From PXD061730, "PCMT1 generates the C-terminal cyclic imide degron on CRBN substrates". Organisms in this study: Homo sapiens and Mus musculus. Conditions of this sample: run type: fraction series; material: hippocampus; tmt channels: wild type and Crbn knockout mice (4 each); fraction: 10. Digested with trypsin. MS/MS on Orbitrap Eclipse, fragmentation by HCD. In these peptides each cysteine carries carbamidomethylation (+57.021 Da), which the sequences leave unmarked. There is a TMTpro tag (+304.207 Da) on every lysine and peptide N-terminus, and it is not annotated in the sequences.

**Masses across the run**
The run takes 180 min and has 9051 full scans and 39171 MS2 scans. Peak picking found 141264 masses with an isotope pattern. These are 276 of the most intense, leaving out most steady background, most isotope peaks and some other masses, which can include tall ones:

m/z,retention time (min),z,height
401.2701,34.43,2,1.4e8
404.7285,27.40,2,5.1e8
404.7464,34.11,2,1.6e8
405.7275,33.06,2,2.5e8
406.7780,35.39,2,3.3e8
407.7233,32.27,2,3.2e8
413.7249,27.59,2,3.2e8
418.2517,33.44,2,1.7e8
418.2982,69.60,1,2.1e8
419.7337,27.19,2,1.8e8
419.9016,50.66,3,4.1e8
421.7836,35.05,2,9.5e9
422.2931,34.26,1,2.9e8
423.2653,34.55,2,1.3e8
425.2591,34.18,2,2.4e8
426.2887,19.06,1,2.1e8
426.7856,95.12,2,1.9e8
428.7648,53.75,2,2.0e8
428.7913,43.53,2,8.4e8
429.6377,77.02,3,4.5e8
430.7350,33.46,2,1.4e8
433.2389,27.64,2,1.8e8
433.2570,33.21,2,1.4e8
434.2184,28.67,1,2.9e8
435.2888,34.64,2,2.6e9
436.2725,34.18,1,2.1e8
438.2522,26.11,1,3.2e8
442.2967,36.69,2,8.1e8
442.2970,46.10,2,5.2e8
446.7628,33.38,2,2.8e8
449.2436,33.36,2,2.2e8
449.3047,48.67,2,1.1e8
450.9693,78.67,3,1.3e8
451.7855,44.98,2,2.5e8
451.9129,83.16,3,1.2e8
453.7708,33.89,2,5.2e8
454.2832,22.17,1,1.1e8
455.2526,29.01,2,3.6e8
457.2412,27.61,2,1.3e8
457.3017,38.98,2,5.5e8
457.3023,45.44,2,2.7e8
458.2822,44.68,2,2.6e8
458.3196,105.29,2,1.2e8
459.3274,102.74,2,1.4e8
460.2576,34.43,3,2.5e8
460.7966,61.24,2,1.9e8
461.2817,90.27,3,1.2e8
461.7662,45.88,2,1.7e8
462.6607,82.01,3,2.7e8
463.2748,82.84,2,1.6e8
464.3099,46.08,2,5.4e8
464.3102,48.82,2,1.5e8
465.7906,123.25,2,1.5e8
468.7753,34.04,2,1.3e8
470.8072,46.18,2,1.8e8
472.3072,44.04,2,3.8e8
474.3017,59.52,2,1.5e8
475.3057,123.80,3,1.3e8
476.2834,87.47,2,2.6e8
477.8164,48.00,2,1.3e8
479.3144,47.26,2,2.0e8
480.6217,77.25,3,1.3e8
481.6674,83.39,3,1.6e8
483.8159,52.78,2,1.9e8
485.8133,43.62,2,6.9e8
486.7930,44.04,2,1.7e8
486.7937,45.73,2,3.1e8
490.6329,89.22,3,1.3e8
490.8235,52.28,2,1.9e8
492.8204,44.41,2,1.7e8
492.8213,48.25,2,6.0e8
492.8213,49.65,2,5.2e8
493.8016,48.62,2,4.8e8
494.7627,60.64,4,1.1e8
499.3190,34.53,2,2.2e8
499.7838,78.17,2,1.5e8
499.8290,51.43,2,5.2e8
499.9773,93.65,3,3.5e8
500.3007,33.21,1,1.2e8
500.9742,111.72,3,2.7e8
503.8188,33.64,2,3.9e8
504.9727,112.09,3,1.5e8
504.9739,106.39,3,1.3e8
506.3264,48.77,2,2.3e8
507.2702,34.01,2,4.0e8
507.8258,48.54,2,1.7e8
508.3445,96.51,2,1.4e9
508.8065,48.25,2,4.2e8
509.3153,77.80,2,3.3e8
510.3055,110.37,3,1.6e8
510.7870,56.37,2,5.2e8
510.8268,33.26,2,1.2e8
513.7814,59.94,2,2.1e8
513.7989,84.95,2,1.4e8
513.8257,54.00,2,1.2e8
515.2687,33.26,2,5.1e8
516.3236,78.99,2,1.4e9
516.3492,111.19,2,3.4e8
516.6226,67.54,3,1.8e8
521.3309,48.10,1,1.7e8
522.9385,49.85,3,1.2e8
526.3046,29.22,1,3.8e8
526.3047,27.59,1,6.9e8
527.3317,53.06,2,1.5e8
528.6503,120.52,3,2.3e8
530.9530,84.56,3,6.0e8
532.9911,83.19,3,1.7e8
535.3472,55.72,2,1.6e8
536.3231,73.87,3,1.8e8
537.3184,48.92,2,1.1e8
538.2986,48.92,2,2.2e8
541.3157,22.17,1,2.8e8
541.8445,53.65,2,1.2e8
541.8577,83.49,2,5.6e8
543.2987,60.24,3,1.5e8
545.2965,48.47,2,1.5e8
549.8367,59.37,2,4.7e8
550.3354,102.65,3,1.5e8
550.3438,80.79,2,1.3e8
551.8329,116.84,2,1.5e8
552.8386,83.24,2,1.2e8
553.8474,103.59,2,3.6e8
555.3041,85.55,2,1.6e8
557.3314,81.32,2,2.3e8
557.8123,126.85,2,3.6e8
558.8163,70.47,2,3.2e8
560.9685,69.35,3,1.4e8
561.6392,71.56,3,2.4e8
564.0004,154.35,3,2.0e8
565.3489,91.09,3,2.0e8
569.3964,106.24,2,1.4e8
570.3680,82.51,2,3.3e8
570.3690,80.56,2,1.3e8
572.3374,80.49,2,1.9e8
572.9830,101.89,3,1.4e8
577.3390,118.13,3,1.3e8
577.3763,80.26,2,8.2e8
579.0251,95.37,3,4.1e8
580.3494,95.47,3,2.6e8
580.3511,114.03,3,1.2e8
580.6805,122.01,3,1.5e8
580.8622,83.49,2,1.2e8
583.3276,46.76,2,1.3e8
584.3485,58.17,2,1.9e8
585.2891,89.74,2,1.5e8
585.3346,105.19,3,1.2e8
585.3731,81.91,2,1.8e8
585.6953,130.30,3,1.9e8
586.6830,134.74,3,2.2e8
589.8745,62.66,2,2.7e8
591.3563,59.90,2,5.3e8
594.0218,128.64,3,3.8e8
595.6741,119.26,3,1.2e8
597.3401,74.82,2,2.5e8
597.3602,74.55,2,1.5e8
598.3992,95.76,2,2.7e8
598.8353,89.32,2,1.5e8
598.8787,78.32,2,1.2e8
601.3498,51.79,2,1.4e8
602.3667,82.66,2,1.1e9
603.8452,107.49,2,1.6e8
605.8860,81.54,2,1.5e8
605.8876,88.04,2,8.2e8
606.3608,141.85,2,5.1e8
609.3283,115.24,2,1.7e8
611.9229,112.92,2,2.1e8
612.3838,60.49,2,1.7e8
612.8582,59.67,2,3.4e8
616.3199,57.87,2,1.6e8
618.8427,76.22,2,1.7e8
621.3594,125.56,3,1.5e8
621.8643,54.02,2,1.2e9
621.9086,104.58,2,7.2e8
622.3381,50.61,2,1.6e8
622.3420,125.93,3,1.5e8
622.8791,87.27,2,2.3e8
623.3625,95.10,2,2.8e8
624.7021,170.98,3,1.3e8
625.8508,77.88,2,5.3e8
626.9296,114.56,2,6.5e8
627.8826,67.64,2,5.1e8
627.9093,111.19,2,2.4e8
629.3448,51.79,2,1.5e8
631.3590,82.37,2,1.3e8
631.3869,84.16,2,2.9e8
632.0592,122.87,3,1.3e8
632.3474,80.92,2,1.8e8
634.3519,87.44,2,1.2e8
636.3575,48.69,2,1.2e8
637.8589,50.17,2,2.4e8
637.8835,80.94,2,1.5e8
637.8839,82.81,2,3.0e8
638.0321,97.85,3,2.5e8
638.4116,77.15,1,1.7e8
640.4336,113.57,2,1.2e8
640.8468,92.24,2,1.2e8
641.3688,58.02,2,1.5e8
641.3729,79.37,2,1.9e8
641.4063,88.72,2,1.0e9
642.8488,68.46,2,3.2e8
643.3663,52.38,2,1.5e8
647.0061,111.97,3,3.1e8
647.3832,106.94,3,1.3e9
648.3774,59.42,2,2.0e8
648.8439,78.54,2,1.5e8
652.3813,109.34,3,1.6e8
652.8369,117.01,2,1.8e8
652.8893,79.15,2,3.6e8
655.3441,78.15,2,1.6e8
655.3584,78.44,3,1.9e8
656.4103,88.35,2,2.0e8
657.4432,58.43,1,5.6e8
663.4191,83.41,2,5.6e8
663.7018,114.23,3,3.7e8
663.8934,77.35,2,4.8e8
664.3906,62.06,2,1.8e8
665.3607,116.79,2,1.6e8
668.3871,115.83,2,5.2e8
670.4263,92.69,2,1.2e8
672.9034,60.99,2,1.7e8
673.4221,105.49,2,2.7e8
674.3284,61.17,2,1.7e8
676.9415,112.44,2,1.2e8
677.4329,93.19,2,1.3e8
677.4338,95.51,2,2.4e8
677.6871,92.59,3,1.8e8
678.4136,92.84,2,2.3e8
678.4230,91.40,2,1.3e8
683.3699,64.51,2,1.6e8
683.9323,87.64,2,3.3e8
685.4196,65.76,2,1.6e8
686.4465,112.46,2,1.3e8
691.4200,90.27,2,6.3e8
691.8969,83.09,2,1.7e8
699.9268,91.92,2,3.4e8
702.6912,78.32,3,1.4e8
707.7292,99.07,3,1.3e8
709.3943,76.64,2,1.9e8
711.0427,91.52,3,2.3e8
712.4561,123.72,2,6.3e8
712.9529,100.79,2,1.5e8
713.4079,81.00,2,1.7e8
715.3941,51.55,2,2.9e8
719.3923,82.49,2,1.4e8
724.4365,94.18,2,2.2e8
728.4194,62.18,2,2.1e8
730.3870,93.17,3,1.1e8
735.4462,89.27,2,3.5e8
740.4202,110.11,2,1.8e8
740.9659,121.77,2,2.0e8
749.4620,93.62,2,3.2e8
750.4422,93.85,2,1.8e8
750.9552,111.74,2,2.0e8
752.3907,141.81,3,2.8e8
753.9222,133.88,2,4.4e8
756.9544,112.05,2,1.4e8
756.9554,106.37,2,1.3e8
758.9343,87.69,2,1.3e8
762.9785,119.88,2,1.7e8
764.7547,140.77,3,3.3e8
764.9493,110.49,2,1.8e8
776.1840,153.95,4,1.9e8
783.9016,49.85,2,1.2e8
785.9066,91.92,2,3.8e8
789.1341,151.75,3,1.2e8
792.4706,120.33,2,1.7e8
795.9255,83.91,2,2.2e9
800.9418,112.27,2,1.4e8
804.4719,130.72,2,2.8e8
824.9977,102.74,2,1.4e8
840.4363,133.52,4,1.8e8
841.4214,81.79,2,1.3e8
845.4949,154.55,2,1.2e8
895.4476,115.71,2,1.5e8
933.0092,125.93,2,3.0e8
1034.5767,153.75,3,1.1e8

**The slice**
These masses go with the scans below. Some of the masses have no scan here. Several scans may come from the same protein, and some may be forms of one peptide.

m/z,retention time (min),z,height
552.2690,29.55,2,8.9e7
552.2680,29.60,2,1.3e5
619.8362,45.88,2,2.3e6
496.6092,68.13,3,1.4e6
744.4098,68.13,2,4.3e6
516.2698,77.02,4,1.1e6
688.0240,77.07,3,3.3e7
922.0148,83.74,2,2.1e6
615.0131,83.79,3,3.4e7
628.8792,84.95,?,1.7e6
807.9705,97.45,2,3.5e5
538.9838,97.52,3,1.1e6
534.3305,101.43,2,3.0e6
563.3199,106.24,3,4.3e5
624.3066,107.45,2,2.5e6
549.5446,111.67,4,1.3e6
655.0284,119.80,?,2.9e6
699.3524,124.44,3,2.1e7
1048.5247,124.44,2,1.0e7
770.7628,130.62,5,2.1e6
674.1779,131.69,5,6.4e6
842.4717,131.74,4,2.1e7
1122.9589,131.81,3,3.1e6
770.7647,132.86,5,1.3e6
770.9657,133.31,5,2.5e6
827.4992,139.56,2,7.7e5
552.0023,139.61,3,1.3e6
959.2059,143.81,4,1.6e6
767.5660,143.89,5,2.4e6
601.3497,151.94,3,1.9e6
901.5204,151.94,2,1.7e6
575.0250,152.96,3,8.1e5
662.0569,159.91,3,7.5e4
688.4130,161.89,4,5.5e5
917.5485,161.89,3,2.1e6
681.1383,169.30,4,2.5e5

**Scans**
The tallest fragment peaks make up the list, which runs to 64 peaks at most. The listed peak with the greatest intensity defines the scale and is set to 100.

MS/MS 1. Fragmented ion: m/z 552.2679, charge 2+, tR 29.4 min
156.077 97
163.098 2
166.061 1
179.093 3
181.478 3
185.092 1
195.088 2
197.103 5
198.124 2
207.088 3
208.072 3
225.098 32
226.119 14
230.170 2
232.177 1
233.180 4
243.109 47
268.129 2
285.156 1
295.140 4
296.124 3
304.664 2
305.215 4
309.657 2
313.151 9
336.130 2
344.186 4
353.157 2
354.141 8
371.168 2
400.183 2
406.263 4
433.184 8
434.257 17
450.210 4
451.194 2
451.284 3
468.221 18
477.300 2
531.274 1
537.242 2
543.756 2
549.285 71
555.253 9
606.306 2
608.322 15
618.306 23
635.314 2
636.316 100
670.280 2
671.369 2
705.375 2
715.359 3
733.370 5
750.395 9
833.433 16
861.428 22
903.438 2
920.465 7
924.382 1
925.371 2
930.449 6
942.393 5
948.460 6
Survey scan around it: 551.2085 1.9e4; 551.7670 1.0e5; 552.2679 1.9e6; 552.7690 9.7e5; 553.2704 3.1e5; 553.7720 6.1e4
Proposed sequence: EDSPQSH
Estimated probability: 99%
Source protein: Sodium/potassium-transporting ATPase subunit alpha-2 (Atp1a2, Q6PIE5)
Explained peaks:
636.32: b3
156.08: y1
549.29: b2
243.11: y2
225.10: y2-18
618.31: b3-18
861.43: b5
468.22: y4
434.26: b1
833.43: a5
608.32: a3
226.12: int(PQ)
313.15: int(SPQ)
555.25: y5
354.14: y3-17
920.47: a6
948.46: b6
930.45: b6-18
733.37: b4
406.26: a1
305.22: intact tag
450.21: y4-18
295.14: int(SPQ-18)
715.36: b4-18
371.17: y3
670.28: y6
537.24: y5-18
400.18: int(SPQS)
353.16: y3-18
705.38: a4
543.76: precursor-17^2
198.12: int(PQ-28)
451.19: y4-17
531.27: b2-18
185.09: int(SP)

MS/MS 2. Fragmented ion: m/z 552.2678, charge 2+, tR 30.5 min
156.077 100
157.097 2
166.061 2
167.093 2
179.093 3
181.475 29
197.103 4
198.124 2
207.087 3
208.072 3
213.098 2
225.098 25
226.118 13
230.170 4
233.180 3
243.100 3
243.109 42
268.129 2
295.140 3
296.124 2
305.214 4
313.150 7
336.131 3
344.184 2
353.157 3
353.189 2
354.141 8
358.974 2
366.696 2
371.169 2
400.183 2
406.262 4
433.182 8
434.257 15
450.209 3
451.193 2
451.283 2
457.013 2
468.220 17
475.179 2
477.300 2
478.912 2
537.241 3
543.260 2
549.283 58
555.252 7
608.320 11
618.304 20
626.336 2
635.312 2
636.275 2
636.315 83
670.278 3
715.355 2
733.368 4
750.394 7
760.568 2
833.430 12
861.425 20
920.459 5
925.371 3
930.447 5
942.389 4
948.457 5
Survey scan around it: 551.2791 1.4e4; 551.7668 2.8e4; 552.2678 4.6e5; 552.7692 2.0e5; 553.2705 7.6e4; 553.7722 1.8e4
The same precursor as scan 1. Shared peaks include that scan's b5, b6, y1, y2, y3, y4, y5 and y6.
Proposed sequence: EDSPQSH
Estimated probability: 99%
Source protein: Sodium/potassium-transporting ATPase subunit alpha-2 (Atp1a2, Q6PIE5)
Explained peaks:
156.08: y1
636.32: b3
549.28: b2
243.11: y2
225.10: y2-18
861.43: b5
618.30: b3-18
468.22: y4
434.26: b1
226.12: int(PQ)
833.43: a5
608.32: a3
354.14: y3-17
313.15: int(SPQ)
555.25: y5
948.46: b6
930.45: b6-18
920.46: a6
406.26: a1
733.37: b4
305.21: intact tag
295.14: int(SPQ-18)
450.21: y4-18
670.28: y6
353.16: y3-18
537.24: y5-18
400.18: int(SPQS)
198.12: int(PQ-28)
451.19: y4-17
715.36: b4-18
543.26: precursor-18^2
371.17: y3

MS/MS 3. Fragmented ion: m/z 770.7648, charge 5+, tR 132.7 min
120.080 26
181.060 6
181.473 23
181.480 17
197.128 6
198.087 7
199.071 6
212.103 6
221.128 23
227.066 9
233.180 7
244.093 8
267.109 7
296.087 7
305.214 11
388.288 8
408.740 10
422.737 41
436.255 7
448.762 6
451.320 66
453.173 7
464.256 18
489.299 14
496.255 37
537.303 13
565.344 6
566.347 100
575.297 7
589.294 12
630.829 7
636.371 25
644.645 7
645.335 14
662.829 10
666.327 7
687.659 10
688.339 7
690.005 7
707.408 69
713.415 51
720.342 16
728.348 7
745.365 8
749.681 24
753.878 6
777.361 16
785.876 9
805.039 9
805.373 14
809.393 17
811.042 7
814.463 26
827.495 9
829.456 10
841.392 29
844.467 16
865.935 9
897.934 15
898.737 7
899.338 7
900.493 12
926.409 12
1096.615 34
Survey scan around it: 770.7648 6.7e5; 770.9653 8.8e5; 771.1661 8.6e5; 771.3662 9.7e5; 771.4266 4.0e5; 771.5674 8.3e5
Proposed sequence: MTVAHM(ox)WFDNQIHEADTTEDQSGATFDK
Estimated probability: 99%
Source protein: Sodium/potassium-transporting ATPase subunit alpha-2 (Atp1a2, Q6PIE5)
Explained peaks:
566.35: y2
707.41: b4
451.32: y1
713.42: y3
422.74: b5^2
496.26: b6^2
841.39: b11^2
120.08: Imm-F
814.46: y4
636.37: b3
749.68: b16^3
777.36: b10^2
844.47: b5
720.34: b9^2
897.93: b12^2
537.30: b2
589.29: b7^2
305.21: intact tag
662.83: b8^2
687.66: b14^3
244.09: int(DQ)
644.65: b13^3
436.26: b1
267.11: int(HE)
453.17: int(HEAD)

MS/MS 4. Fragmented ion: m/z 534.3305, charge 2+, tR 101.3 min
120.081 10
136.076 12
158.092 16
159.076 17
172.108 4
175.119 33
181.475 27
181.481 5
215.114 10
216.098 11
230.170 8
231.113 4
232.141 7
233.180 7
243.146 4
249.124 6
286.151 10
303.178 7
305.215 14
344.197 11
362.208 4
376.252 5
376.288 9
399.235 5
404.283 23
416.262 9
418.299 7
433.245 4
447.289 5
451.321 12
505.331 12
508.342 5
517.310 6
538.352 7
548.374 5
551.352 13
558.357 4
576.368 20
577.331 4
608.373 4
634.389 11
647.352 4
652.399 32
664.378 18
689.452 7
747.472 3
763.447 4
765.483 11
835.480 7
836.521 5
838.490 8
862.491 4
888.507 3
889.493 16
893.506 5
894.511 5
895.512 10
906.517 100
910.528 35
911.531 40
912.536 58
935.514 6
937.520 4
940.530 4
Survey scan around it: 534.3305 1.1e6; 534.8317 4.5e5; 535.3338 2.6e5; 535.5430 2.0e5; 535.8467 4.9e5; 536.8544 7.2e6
Proposed sequence: VFTLAGR
Estimated probability: 99%
Source protein: L-fucose kinase (Fcsk, Q7TMC8)
Explained peaks:
175.12: y1
652.40: b3
404.28: b1
664.38: y6
158.09: y1-17
305.22: intact tag
551.35: b2
765.48: b4
344.20: int(FTL-18)
634.39: b3-18
120.08: Imm-F
215.11: y2-17
286.15: y3-17
376.29: a1
416.26: y4
303.18: y3
232.14: y2
517.31: y5
399.24: y4-17
836.52: b5
647.35: y6-17
433.25: int(FTLA)
362.21: int(FTL)
747.47: b4-18

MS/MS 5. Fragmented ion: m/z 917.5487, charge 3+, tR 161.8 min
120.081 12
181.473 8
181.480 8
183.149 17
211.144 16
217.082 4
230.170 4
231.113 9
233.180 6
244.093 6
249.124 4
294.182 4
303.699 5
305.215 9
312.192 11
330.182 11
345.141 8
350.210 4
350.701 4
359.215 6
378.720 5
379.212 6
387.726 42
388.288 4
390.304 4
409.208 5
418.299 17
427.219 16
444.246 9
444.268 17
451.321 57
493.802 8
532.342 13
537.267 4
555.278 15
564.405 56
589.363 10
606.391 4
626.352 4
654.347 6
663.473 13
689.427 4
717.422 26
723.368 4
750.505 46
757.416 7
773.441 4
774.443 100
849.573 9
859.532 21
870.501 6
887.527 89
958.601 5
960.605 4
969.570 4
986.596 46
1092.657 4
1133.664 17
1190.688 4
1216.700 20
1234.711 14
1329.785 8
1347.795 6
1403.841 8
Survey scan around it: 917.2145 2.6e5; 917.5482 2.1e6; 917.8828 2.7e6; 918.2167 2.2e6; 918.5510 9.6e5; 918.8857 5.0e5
Proposed sequence: LNGQGLVFTLPLTDQVSVIK
Estimated probability: 99%
Source protein: Splicing factor 3A subunit 1 (Sf3a1, Q8K4Z5)
Explained peaks:
774.44: b5
887.53: b6
451.32: y1
564.41: y2
986.60: b7
750.51: y4
717.42: b4
859.53: a6
1216.70: b9-18
1133.66: b8
418.30: b1
183.15: int(LP-28)
427.22: int(PLTD)
211.14: int(LP)
555.28: int(PLTDQ)
1234.71: b9
663.47: y3
532.34: b2
120.08: Imm-F
312.19: int(TLP)
589.36: b3
849.57: y5
231.11: int(FT-18)
305.22: intact tag
1329.79: b10-18
1403.84: y10
345.14: int(TDQ)
757.42: b5-17
244.09: int(DQ)
870.50: b6-17
1347.80: b10
654.35: int(PLTDQV)
958.60: a7
294.18: int(TLP-18)
249.12: int(FT)
689.43: a4
969.57: b7-17
390.30: a1
217.08: int(TD)
960.61: y6-17
1092.66: y7

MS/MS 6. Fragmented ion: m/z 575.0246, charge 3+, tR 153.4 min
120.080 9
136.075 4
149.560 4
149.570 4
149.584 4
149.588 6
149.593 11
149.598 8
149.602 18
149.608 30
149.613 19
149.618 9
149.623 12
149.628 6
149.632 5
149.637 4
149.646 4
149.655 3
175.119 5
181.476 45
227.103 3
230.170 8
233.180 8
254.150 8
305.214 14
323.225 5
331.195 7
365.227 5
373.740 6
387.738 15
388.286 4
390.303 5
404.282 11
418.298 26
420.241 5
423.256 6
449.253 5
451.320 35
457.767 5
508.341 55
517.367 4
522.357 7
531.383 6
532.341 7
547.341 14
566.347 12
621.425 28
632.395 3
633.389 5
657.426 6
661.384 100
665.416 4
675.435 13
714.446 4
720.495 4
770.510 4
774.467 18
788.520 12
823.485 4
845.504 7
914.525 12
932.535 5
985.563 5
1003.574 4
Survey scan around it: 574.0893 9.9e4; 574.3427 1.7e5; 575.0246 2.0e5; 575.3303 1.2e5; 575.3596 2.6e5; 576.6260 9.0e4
Proposed sequence: IENIASAVLGK
Estimated probability: 99%
Source protein: 5'-3' exoribonuclease 1 (Xrn1, F8VQ87)
Explained peaks:
661.38: b3
508.34: y2
451.32: y1
621.43: y3
418.30: b1
774.47: b4
305.21: intact tag
547.34: b2
914.53: b6-18
845.50: b5
932.54: b6
985.56: b7-18
633.39: a3
390.30: a1
720.50: y4
1003.57: b7

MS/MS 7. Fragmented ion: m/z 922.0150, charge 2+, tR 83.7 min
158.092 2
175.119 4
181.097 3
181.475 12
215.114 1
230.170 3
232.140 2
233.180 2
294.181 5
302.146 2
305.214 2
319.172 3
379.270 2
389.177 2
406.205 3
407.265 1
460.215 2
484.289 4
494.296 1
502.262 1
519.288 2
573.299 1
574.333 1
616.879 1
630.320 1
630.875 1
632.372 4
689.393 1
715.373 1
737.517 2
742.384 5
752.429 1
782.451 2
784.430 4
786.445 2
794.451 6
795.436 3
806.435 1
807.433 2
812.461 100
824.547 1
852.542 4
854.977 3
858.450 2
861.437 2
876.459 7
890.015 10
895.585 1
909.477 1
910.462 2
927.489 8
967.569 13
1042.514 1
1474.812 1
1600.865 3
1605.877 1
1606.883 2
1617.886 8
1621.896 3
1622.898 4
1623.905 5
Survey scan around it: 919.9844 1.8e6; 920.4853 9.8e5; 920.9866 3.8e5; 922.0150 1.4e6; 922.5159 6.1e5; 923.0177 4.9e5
Proposed sequence: KDDPM(ox)LLSSGR
Estimated probability: 99%
Source protein: Protein-L-isoaspartate(D-aspartate) O-methyltransferase (Pcmt1, P23506)
Explained peaks:
812.46: y8-64
967.57: b3
890.02: precursor-64^2
927.49: y9-64
876.46: y8
852.54: b2
632.37: y6
175.12: y1
319.17: y3
406.21: y4
302.15: y3-17
519.29: y5
737.52: b1
858.45: y8-18
158.09: y1-17
305.21: intact tag
232.14: y2
389.18: y4-17
1042.51: y10-64
824.55: a2
502.26: y5-17
215.11: y2-17

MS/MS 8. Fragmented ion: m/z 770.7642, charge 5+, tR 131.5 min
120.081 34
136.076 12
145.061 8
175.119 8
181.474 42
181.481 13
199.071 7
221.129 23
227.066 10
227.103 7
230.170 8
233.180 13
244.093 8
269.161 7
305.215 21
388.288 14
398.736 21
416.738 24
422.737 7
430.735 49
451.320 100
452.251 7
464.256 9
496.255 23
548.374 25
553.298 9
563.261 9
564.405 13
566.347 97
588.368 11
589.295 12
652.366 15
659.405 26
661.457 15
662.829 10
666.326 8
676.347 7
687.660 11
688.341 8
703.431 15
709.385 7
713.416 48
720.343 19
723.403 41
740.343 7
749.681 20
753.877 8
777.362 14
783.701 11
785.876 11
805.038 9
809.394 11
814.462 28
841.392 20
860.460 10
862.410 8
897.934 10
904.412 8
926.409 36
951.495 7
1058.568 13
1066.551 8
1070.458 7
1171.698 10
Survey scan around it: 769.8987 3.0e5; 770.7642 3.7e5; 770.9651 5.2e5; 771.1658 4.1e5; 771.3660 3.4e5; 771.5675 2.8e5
Same precursor as scan 3. A modification may sit on another residue here, which would move the fragments between the two sites. Shared peaks include scan 3's b11^2, b12^2, b14^3, b16^3, y1, y2, y3 and y4.
Proposed sequence: M(ox)TVAHMWFDNQIHEADTTEDQSGATFDK
Estimated probability: 99%
Source protein: Sodium/potassium-transporting ATPase subunit alpha-2 (Atp1a2, Q6PIE5)
Explained peaks:
451.32: y1
566.35: y2
430.74: b5^2
713.42: y3
723.40: b4
120.08: Imm-F
814.46: y4
659.41: b4-64
496.26: b6^2
305.22: intact tag
841.39: b11^2
749.68: b16^3
720.34: b9^2
652.37: b3
777.36: b10^2
589.30: b7^2
588.37: b3-64
687.66: b14^3
897.93: b12^2
860.46: b5
662.83: b8^2
553.30: b2
244.09: int(DQ)
145.06: int(SG)
452.25: b1

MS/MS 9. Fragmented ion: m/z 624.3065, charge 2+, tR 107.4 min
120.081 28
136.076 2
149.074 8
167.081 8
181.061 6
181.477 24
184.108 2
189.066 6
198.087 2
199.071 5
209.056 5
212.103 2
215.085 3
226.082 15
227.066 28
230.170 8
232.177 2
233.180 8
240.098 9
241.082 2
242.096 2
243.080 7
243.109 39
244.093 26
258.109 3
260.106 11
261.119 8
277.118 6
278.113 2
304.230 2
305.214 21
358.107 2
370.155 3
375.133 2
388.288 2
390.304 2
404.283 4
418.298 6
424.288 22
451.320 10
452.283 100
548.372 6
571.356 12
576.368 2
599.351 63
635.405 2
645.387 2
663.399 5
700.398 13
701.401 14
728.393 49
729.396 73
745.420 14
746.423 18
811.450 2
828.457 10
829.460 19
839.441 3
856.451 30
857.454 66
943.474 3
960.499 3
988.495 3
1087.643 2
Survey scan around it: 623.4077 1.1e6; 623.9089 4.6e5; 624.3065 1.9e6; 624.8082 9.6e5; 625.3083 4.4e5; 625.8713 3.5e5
Proposed sequence: FFEQMQN
Estimated probability: 95%
Source protein: Amyloid-beta precursor protein (App, P12023)
Explained peaks:
452.28: b1
599.35: b2
728.39: b3
243.11: y2-18
856.45: b4
120.08: Imm-F
244.09: y2-17
424.29: a1
305.21: intact tag
700.40: a3
571.36: a2
260.11: int(QM)
828.46: a4
240.10: int(EQ-18)
261.12: y2
277.12: int(FE)
258.11: int(EQ)
375.13: y3-17

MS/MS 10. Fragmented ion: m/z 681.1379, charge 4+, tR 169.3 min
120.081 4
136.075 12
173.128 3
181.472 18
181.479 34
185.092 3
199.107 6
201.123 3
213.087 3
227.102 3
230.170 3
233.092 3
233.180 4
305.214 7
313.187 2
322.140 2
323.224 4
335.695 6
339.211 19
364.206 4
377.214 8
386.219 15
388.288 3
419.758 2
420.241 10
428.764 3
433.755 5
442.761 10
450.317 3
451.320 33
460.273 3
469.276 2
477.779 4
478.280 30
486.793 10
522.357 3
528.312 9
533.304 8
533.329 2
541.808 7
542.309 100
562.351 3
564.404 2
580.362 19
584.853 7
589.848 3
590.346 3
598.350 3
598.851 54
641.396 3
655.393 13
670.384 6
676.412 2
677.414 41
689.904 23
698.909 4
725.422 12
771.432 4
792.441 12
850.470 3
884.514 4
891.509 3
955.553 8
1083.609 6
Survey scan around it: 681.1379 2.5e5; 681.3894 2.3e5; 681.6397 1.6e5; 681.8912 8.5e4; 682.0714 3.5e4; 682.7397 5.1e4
Proposed sequence: DIHTLAQLISAYSLVDPEK
Estimated probability: 99%
Source protein: Signal recognition particle subunit SRP72 (SRP72, O76094, Homo sapiens)
Explained peaks:
542.31: b7^2
598.85: b8^2
677.41: y3
451.32: y1
478.28: b6^2
689.90: b10-18^2
580.36: y2
339.21: y3^2
386.22: b4^2
655.39: b9^2
136.08: Imm-Y
725.42: b11-18^2
792.44: y4
420.24: b1
442.76: b5^2
377.21: b4-18^2
533.30: b7-18^2
955.55: b6
305.21: intact tag
335.70: b3^2
199.11: int(PE-28)
670.38: b3
1083.61: b7
433.76: b5-18^2
698.91: b10^2
884.51: b5
771.43: b4
850.47: b13-18^2
201.12: int(IS)
227.10: int(PE)
185.09: int(DP-28)
173.13: int(IS-28)
590.35: b8-18^2 M+1
891.51: y5
562.35: y2-18
213.09: int(DP)
589.85: b8-18^2
533.33: b2
469.28: b6-18^2
313.19: int(LAQ)
322.14: int(SAY)

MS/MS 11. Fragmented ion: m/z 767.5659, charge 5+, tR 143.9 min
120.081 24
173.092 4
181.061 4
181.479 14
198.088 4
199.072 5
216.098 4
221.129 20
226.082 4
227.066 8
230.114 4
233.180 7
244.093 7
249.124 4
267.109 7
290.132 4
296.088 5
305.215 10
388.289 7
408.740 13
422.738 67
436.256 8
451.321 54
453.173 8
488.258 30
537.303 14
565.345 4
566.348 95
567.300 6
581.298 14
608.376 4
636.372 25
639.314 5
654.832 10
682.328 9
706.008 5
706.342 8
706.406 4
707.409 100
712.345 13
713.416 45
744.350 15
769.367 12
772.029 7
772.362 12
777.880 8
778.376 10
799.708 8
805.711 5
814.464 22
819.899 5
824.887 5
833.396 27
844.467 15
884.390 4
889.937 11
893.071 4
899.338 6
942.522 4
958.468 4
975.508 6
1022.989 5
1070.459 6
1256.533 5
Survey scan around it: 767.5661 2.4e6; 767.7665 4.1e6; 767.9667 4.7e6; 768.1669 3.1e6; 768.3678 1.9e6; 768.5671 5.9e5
Against scan 8, this peptide measures about 15.99 Da lighter. Recurring here: scan 8's y1, y2, y3 and y4. Moved by the same mass: scan 8's b1 to 436.26, b2 to 537.30, b3 to 636.37, b4 to 707.41, b5 to 844.47.
Proposed sequence: MTVAHMWFDNQIHEADTTEDQSGATFDK
Estimated probability: 99%
Source protein: Sodium/potassium-transporting ATPase subunit alpha-2 (Atp1a2, Q6PIE5)
Explained peaks:
707.41: b4
566.35: y2
422.74: b5^2
451.32: y1
713.42: y3
488.26: b6^2
833.40: b11^2
636.37: b3
120.08: Imm-F
814.46: y4
221.13: int(TF-28)
744.35: b16^3
844.47: b5
581.30: b7^2
537.30: b2
712.35: b9^2
769.37: b10^2
889.94: b12^2
654.83: b8^2
305.22: intact tag
682.33: b14^3
436.26: b1
706.34: b15^3 M+1
453.17: int(HEAD)
244.09: int(DQ)
267.11: int(HE)
975.51: b6
706.01: b15^3
824.89: b11-17^2
639.31: b13^3
1022.99: b14^2
198.09: int(QS-18)
216.10: int(QS)
893.07: b20^3
230.11: int(GAT)
249.12: int(TF)
173.09: int(AT)
958.47: b13^2
942.52: y6
608.38: a3

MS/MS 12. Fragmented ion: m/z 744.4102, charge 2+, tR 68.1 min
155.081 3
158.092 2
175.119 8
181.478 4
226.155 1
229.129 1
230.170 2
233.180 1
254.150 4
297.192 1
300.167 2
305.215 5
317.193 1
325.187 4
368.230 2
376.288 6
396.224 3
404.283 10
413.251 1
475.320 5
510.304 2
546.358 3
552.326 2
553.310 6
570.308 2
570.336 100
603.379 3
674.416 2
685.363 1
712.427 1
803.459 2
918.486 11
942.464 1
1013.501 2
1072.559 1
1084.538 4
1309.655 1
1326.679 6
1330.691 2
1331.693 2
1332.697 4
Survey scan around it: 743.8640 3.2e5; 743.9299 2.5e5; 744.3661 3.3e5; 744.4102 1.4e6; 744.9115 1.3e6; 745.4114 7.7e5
Proposed sequence: VAAGAEDPGVAAR
Estimated probability: 99%
Source protein: L-fucose kinase (Fcsk, Q7TMC8)
Explained peaks:
570.34: y6
918.49: b7
404.28: b1
175.12: y1
376.29: a1
553.31: y6-17
475.32: b2
305.22: intact tag
254.15: int(PGV)
325.19: int(PGVA)
1084.54: y12
546.36: b3
155.08: int(PG)
603.38: b4
396.22: int(PGVAA)
674.42: b5
803.46: b6
1013.50: y11
300.17: y3-17
158.09: y1-17
685.36: y7
942.46: y10
1072.56: b9
317.19: y3
229.13: y2-17

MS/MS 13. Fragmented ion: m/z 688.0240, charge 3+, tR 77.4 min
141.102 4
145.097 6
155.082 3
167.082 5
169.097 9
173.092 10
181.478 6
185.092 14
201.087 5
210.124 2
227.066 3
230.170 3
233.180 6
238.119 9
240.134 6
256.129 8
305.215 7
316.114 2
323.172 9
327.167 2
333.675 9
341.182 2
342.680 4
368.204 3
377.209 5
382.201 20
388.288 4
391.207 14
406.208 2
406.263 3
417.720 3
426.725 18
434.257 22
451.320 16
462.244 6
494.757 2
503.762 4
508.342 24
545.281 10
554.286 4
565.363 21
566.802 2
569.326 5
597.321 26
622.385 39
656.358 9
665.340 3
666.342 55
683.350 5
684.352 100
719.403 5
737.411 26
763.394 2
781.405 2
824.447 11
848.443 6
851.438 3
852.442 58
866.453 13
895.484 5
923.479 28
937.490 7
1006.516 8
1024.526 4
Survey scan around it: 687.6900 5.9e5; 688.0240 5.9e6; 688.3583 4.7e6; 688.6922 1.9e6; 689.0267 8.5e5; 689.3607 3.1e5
Proposed sequence: EYSPAATTAEN(deam)GGGK
Estimated probability: 99%
Source protein: Sodium/potassium-transporting ATPase subunit alpha-2 (Atp1a2, Q6PIE5)
Explained peaks:
684.35: b3
852.44: b5
666.34: b3-18
622.39: y4
923.48: b6
597.32: b2
737.41: y5
508.34: y2
434.26: b1
565.36: y3
451.32: y1
185.09: int(SP)
866.45: y6
824.45: a5
173.09: int(AT)
169.10: int(PA)
656.36: a3
238.12: int(SPA-18)
1006.52: b7-18
256.13: int(SPA)
937.49: y7
305.22: intact tag
848.44: y6-18
240.13: int(PAA)
145.10: int(AT-28)
895.48: a6
569.33: a2
167.08: int(SP-18)
201.09: int(AE)
141.10: int(PA-28)
1024.53: b7
406.26: a1
155.08: int(AT-18)
781.41: b4
763.39: b4-18
316.11: int(AEN(deam))
341.18: int(PAAT)
327.17: int(SPAA)

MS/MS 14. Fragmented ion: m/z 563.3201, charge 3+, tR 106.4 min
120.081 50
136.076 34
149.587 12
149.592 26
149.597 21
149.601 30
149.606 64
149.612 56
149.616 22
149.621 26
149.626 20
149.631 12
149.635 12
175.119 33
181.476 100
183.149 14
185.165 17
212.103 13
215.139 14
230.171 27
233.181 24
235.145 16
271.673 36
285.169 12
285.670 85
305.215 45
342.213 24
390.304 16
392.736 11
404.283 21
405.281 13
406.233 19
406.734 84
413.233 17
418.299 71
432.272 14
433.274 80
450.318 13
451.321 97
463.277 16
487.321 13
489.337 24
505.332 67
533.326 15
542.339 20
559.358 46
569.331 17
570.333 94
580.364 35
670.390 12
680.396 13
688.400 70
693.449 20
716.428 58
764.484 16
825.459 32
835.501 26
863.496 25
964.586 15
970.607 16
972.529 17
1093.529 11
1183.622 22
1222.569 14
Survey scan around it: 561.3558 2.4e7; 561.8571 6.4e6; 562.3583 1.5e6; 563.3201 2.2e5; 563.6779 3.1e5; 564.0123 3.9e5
Proposed sequence: LSPNFHEAVTLR
Estimated probability: 99%
Source protein: Prostaglandin reductase-3 (Ptgr3, Q8BGC4)
Explained peaks:
418.30: b1
688.40: y6
505.33: b2
716.43: b4
120.08: Imm-F
559.36: y5
305.22: intact tag
271.67: y5-17^2
175.12: y1
825.46: y7
835.50: a5
863.50: b5
1183.62: y10
972.53: y8
413.23: y7^2
390.30: a1
487.32: b2-18
670.39: y6-18

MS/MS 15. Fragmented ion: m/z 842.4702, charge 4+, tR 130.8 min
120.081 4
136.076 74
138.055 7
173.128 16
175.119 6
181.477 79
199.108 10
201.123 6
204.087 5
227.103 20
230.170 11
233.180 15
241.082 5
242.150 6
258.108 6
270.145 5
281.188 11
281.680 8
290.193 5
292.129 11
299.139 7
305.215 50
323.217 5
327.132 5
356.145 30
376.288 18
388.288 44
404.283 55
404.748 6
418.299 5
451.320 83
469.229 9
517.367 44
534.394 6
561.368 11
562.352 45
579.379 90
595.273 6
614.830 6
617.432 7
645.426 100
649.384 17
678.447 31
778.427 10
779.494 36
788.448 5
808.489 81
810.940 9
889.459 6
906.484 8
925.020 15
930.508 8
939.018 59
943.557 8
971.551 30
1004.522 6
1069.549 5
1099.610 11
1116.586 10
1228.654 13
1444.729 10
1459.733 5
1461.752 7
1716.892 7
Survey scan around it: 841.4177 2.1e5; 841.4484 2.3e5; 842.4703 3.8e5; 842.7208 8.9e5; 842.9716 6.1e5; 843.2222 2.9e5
Proposed sequence: VLQYYQESEKPEELGSVTVQK
Estimated probability: 99%
Source protein: Mitochondrial carrier homolog 2 (Mtch2, Q791V5)
Explained peaks:
645.43: b3
579.38: y2
451.32: y1
808.49: b4
136.08: Imm-Y
939.02: b10^2
404.28: b1
305.22: intact tag
562.35: y2-17
517.37: b2
779.49: y4
678.45: y3
971.55: b5
356.15: int(PEE)
227.10: int(PE)
376.29: a1
649.38: int(SEK)
173.13: int(VT-28)
1228.65: b7
561.37: y2-18
1099.61: b6
292.13: int(QY)
1116.59: b13^2
778.43: int(ESEK)
199.11: int(PE-28)
1444.73: b9
469.23: int(PEEL)
943.56: a5
281.68: y2-17^2
930.51: b10-17^2
617.43: a3
299.14: int(YY-28)
201.12: int(VT)
258.11: int(QE)
242.15: int(LQ)
290.19: y2^2
788.45: int(EKPE)
327.13: int(YY)

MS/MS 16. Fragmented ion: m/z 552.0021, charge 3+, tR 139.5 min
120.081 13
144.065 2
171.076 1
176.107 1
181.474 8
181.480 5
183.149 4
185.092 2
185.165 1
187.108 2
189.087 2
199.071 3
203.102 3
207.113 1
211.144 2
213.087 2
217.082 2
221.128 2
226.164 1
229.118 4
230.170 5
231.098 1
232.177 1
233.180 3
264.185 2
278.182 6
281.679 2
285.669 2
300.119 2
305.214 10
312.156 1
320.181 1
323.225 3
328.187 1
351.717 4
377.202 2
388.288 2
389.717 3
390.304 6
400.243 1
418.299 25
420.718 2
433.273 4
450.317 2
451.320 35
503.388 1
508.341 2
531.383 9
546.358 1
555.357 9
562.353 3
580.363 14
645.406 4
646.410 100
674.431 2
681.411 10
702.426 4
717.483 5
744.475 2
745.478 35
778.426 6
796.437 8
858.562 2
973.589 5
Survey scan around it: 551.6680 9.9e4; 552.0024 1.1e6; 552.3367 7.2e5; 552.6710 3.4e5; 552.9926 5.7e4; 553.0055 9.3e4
Proposed sequence: LLDVLDTEK
Estimated probability: 99%
Source protein: Coiled-coil domain-containing protein 91 (Ccdc91, Q9D8L5)
Explained peaks:
646.41: b3
451.32: y1
745.48: b4
418.30: b1
580.36: y2
305.21: intact tag
681.41: y3
531.38: b2
796.44: y4
390.30: a1
778.43: y4-18
717.48: a4
973.59: b6
229.12: int(LD)
562.35: y2-18
389.72: y4-18^2
199.07: int(DT-18)
203.10: int(TE-28)
858.56: b5
189.09: int(DT-28)
281.68: y2-18^2
217.08: int(DT)
213.09: int(TE-18)
231.10: int(TE)
226.16: y1^2
503.39: a2
328.19: int(LDV)

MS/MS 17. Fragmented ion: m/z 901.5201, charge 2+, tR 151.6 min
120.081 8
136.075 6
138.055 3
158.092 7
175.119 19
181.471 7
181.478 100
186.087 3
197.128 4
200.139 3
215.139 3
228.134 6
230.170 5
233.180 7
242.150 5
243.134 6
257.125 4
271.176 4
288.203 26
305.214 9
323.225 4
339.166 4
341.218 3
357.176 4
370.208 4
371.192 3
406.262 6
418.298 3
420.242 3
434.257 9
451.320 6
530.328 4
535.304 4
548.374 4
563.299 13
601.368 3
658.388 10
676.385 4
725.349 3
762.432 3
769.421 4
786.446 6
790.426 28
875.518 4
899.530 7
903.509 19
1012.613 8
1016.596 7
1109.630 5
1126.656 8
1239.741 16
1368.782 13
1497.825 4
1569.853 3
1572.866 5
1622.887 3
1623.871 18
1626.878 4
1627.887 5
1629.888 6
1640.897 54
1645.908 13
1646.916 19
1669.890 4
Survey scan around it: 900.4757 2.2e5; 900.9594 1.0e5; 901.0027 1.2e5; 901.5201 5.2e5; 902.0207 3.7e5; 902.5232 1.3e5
Proposed sequence: EELNIIQGALELR
Estimated probability: 99%
Source protein: Metal transporter CNNM1 (Cnnm1, Q0GA42) (or a close relative)
Explained peaks:
790.43: b4
288.20: y2
903.51: b5
175.12: y1
1239.74: y11
563.30: b2
1368.78: y12
658.39: y6
434.26: b1
305.21: intact tag
1012.61: y9
1126.66: y10
899.53: y8
1016.60: b6
158.09: y1-17
786.45: y7
406.26: a1
1109.63: y10-17
242.15: int(GAL)
676.39: b3
339.17: int(ELN-18)
271.18: y2-17
535.30: a2
875.52: a5
357.18: int(ELN)
370.21: int(IQGA)
257.13: int(QGA)
530.33: y4
769.42: y7-17
601.37: y5
341.22: int(LNI)
762.43: a4
371.19: int(GALE)

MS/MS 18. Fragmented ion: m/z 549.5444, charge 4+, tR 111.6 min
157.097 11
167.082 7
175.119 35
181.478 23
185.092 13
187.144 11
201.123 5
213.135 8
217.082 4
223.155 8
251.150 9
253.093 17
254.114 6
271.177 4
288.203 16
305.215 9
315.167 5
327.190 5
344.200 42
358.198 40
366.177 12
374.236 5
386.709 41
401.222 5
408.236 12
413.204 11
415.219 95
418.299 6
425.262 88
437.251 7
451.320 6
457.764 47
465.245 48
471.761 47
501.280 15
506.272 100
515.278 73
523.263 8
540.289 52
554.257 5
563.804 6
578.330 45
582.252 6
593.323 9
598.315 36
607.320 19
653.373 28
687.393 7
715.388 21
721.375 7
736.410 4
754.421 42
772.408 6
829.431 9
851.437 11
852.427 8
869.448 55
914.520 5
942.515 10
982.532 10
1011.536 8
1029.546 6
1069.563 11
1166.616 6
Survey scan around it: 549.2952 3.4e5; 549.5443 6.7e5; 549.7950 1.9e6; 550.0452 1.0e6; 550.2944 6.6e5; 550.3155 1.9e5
Proposed sequence: CLHGGLSPSIDTLDHIR
Estimated probability: 99%
Source protein: Serine/threonine-protein phosphatase 2A catalytic subunit beta isoform (Ppp2cb, P62715) (or a close relative)
Explained peaks:
506.27: b7-18^2
415.22: b5^2
425.26: y3
515.28: b7^2
869.45: y7
540.29: y4
465.25: b1
471.76: b6^2
578.33: b2
754.42: y6
386.71: b4^2
358.20: b3^2
598.32: b9-18^2
175.12: y1
653.37: y5
715.39: b3
607.32: b9^2
253.09: int(DH)
288.20: y2
185.09: int(SP)
408.24: y3-17
366.18: int(LDH)
413.20: int(PSID)
1069.56: y9
157.10: int(SP-28)
851.44: y7-18
942.52: b6
982.53: y8
305.22: intact tag
251.15: int(LH)
829.43: b5
852.43: y7-17
1011.54: b7-18
213.14: y3^2
523.26: y4-17
223.16: int(LH-28)
437.25: a1
687.39: a3
167.08: int(SP-18)
721.38: b11^2
1166.62: y10
1029.55: b7
563.80: b8^2
772.41: b4
315.17: int(GGLS)
914.52: a6
327.19: y5^2
201.12: int(LS)
271.18: y2-17
217.08: int(DT)
736.41: y6-18

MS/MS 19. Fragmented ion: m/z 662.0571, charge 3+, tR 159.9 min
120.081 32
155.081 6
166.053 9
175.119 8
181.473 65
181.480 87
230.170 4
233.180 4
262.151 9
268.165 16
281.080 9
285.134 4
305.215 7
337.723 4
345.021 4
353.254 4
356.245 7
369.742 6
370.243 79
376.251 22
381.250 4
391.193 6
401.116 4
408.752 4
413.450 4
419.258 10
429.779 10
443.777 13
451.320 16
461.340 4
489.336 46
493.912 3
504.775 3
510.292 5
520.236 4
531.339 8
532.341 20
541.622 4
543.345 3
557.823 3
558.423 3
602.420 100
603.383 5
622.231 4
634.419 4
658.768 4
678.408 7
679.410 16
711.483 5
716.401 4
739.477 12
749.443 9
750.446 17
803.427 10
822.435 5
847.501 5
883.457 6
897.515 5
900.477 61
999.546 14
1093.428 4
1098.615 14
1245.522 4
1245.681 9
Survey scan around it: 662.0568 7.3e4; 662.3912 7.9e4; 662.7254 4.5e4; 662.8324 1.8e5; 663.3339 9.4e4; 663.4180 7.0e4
Proposed sequence: AILHFVVPGLLEESR
Estimated probability: 99%
Source protein: Leucine-rich repeat serine/threonine-protein kinase 2 (Lrrk2, Q5S006)
Explained peaks:
602.42: b3
370.24: b4^2
900.48: y8
489.34: b2
120.08: Imm-F
376.25: b1
268.17: int(PGL)
999.55: y9
1098.62: y10
443.78: b5^2
739.48: b4
803.43: y7
1245.68: y11
262.15: y2
175.12: y1
305.22: intact tag
391.19: y3
883.46: y8-17
155.08: int(PG)
711.48: a4
510.29: int(PGLLE)
461.34: a2
381.25: int(PGLL)
520.24: y4
285.13: int(HF)

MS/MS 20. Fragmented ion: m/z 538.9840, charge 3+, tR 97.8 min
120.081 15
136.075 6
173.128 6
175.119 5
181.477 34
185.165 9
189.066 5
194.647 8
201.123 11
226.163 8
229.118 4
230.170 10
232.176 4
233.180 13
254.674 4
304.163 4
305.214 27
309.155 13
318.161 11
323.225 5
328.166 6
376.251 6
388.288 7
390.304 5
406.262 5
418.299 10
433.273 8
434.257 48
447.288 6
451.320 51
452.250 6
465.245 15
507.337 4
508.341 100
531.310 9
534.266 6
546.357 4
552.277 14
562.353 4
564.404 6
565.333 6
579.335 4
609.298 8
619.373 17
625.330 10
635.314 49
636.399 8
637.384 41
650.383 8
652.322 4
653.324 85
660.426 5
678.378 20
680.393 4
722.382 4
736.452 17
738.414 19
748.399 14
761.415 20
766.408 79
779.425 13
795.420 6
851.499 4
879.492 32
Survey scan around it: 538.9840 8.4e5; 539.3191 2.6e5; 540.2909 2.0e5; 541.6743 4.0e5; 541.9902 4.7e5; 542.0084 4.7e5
Proposed sequence: CSTILVQ(deam)GK
Estimated probability: 99%
Source protein: Sodium/potassium-transporting ATPase subunit alpha-2 (Atp1a2, Q6PIE5)
Explained peaks:
508.34: y2
653.32: b3
766.41: b4
451.32: y1
635.31: b3-18
637.38: y3
879.49: b5
305.21: intact tag
738.41: a4
736.45: y4
619.37: y3-18
465.25: b1
552.28: b2
748.40: b4-18
201.12: int(VQ(deam)-28)
625.33: a3
226.16: y1^2
534.27: b2-18
851.50: a5
229.12: int(VQ(deam))
254.67: y2^2

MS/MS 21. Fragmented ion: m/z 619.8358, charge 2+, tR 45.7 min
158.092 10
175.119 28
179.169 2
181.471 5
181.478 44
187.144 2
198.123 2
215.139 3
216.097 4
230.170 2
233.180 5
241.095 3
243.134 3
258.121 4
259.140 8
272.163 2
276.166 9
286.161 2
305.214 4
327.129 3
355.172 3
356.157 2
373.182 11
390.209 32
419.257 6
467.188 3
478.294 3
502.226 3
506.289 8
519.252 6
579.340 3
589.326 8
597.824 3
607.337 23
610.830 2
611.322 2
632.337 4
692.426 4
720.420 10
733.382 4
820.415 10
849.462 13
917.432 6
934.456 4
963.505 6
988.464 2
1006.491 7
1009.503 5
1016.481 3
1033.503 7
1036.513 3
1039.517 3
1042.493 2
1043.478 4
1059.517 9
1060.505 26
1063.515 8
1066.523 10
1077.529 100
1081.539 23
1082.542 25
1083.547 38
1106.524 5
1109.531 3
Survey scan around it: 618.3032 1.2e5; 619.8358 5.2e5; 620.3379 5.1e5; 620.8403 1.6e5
Proposed sequence: NSTIENTR
Estimated probability: 99%
Source protein: Mothers against decapentaplegic homolog 5 (Smad5, P97454) (or a close relative)
Explained peaks:
390.21: y3
175.12: y1
607.34: b3
849.46: b5
373.18: y3-17
720.42: b4
820.42: y7
158.09: y1-17
276.17: y2
259.14: y2-17
589.33: b3-18
506.29: b2
963.51: b6
419.26: b1
519.25: y4
733.38: y6
632.34: y5
305.21: intact tag
692.43: a4
478.29: a2
579.34: a3
502.23: y4-17
611.32: precursor-17^2
610.83: precursor-18^2

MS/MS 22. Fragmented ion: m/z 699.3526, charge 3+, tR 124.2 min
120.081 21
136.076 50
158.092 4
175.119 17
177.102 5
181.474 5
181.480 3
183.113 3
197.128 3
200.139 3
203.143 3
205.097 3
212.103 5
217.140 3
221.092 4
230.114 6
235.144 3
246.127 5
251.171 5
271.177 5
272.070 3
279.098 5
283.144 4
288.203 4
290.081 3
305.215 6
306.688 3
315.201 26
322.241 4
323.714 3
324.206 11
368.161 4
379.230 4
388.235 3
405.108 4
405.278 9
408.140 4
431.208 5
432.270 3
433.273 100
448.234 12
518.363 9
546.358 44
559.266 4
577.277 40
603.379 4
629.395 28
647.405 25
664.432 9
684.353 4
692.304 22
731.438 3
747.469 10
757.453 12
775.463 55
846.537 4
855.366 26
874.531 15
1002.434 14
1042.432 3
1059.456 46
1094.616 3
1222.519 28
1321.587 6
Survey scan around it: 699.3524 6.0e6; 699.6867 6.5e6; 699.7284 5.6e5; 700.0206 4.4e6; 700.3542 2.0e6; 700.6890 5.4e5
Proposed sequence: QITQVYGFYDECLR
Estimated probability: 99%
Source protein: Serine/threonine-protein phosphatase 2A catalytic subunit beta isoform (Ppp2cb, P62715) (or a close relative)
Explained peaks:
433.27: b1
775.46: b4
136.08: Imm-Y
1059.46: y8
546.36: b2
577.28: y4
629.40: b3-18
1222.52: y9
855.37: y6
647.41: b3
692.30: y5
120.08: Imm-F
175.12: y1
874.53: b5
1002.43: y7
757.45: b4-18
448.23: y3
747.47: a4
405.28: a1
518.36: a2
305.22: intact tag
1321.59: y10
230.11: int(TQ)
279.10: int(YD)
431.21: y3-17
177.10: int(GF-28)
271.18: y2-17
212.10: int(TQ-18)
288.20: y2
405.11: int(DEC)
408.14: int(YDE)
559.27: y4-18
158.09: y1-17
221.09: int(YG)
846.54: a5
368.16: int(YGF)
290.08: int(EC)
1042.43: y8-17
205.10: int(GF)
272.07: int(EC-18)
1094.62: b7

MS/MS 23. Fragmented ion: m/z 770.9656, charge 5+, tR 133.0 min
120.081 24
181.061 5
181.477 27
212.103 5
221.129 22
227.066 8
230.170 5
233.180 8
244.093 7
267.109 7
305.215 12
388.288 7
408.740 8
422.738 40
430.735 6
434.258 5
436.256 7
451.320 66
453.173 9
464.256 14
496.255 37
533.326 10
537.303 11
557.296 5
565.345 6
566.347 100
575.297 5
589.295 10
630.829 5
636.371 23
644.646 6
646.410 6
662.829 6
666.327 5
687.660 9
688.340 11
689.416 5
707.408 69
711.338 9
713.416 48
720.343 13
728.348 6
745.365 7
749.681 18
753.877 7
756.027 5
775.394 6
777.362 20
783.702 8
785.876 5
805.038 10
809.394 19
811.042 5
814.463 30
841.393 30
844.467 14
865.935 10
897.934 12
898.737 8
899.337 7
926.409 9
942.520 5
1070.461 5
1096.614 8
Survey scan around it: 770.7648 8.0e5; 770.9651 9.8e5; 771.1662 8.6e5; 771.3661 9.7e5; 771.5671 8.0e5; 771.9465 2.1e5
Proposed sequence: MTVAHM(ox)WFDNQIHEADTTEDQSGATFDK selected as M+1
Estimated probability: 95%
Source protein: Sodium/potassium-transporting ATPase subunit alpha-2 (Atp1a2, Q6PIE5)
Explained peaks:
566.35: y2
707.41: b4
451.32: y1
713.42: y3
422.74: b5^2
496.26: b6^2
841.39: b11^2
814.46: y4
120.08: Imm-F
636.37: b3
777.36: b10^2
749.68: b16^3
844.47: b5
720.34: b9^2
897.93: b12^2
305.22: intact tag
537.30: b2
589.30: b7^2
453.17: int(HEAD)
711.34: b15^3
687.66: b14^3
436.26: b1
267.11: int(HE)
244.09: int(DQ)
644.65: b13^3
662.83: b8^2
942.52: y6

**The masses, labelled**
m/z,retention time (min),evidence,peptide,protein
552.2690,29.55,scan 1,EDSPQSH,Atp1a2
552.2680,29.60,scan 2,EDSPQSH,Atp1a2
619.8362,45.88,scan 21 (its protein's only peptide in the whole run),NSTIENTR,Smad5 (or a close relative) (rests on one peptide)
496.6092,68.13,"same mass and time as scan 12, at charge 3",VAAGAEDPGVAAR,Fcsk
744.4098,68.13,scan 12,VAAGAEDPGVAAR,Fcsk
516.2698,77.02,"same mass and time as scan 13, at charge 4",EYSPAATTAEN(deam)GGGK,Atp1a2
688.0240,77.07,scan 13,EYSPAATTAEN(deam)GGGK,Atp1a2
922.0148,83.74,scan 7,KDDPM(ox)LLSSGR,Pcmt1
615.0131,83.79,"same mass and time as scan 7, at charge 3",KDDPM(ox)LLSSGR,Pcmt1
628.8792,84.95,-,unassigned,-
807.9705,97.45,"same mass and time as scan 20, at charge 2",CSTILVQ(deam)GK,Atp1a2
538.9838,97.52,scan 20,CSTILVQ(deam)GK,Atp1a2
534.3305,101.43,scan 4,VFTLAGR,Fcsk
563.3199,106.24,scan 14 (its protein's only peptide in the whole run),LSPNFHEAVTLR,Ptgr3 (rests on one peptide)
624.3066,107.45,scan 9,FFEQMQN,App
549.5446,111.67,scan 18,CLHGGLSPSIDTLDHIR,Ppp2cb (or a close relative)
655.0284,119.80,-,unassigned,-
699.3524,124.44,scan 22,QITQVYGFYDECLR,Ppp2cb (or a close relative)
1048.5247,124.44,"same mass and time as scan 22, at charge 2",QITQVYGFYDECLR,Ppp2cb (or a close relative)
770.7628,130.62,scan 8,M(ox)TVAHMWFDNQIHEADTTEDQSGATFDK,Atp1a2
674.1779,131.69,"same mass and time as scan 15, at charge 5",VLQYYQESEKPEELGSVTVQK,Mtch2
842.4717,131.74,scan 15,VLQYYQESEKPEELGSVTVQK,Mtch2
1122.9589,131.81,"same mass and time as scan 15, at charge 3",VLQYYQESEKPEELGSVTVQK,Mtch2
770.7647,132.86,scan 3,MTVAHM(ox)WFDNQIHEADTTEDQSGATFDK,Atp1a2
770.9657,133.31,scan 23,MTVAHM(ox)WFDNQIHEADTTEDQSGATFDK selected as M+1,Atp1a2
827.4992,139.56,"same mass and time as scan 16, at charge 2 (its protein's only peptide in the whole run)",LLDVLDTEK,Ccdc91 (rests on one peptide)
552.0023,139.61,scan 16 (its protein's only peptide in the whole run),LLDVLDTEK,Ccdc91 (rests on one peptide)
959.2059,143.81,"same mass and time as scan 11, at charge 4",MTVAHMWFDNQIHEADTTEDQSGATFDK,Atp1a2
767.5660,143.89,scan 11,MTVAHMWFDNQIHEADTTEDQSGATFDK,Atp1a2
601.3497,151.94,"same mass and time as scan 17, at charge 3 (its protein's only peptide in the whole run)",EELNIIQGALELR,Cnnm1 (or a close relative) (rests on one peptide)
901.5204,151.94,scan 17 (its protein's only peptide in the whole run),EELNIIQGALELR,Cnnm1 (or a close relative) (rests on one peptide)
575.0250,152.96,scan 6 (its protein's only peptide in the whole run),IENIASAVLGK,Xrn1 (rests on one peptide)
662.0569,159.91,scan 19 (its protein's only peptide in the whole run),AILHFVVPGLLEESR,Lrrk2 (rests on one peptide)
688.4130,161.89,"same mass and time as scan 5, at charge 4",LNGQGLVFTLPLTDQVSVIK,Sf3a1
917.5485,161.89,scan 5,LNGQGLVFTLPLTDQVSVIK,Sf3a1
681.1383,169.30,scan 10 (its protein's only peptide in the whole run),DIHTLAQLISAYSLVDPEK,SRP72 (rests on one peptide)

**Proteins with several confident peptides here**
- Scans 1, 2, 3, 8, 11, 13, 20 and 23: 4 peptides of Sodium/potassium-transporting ATPase subunit alpha-2 (Atp1a2, Q6PIE5). These scans cover residues 8-22, 384-411, 494-500 and 515-523 of its 1020 residues.
- Scans 4 and 12: 2 peptides of L-fucose kinase (Fcsk, Q7TMC8). These scans cover residues 436-442 and 593-605 of its 1090 residues.
- Scans 18 and 22: 2 peptides of Serine/threonine-protein phosphatase 2A catalytic subunit beta isoform (Ppp2cb, P62715). These scans cover residues 122-135 and 165-181 of its 309 residues. Each could also come from a close relative.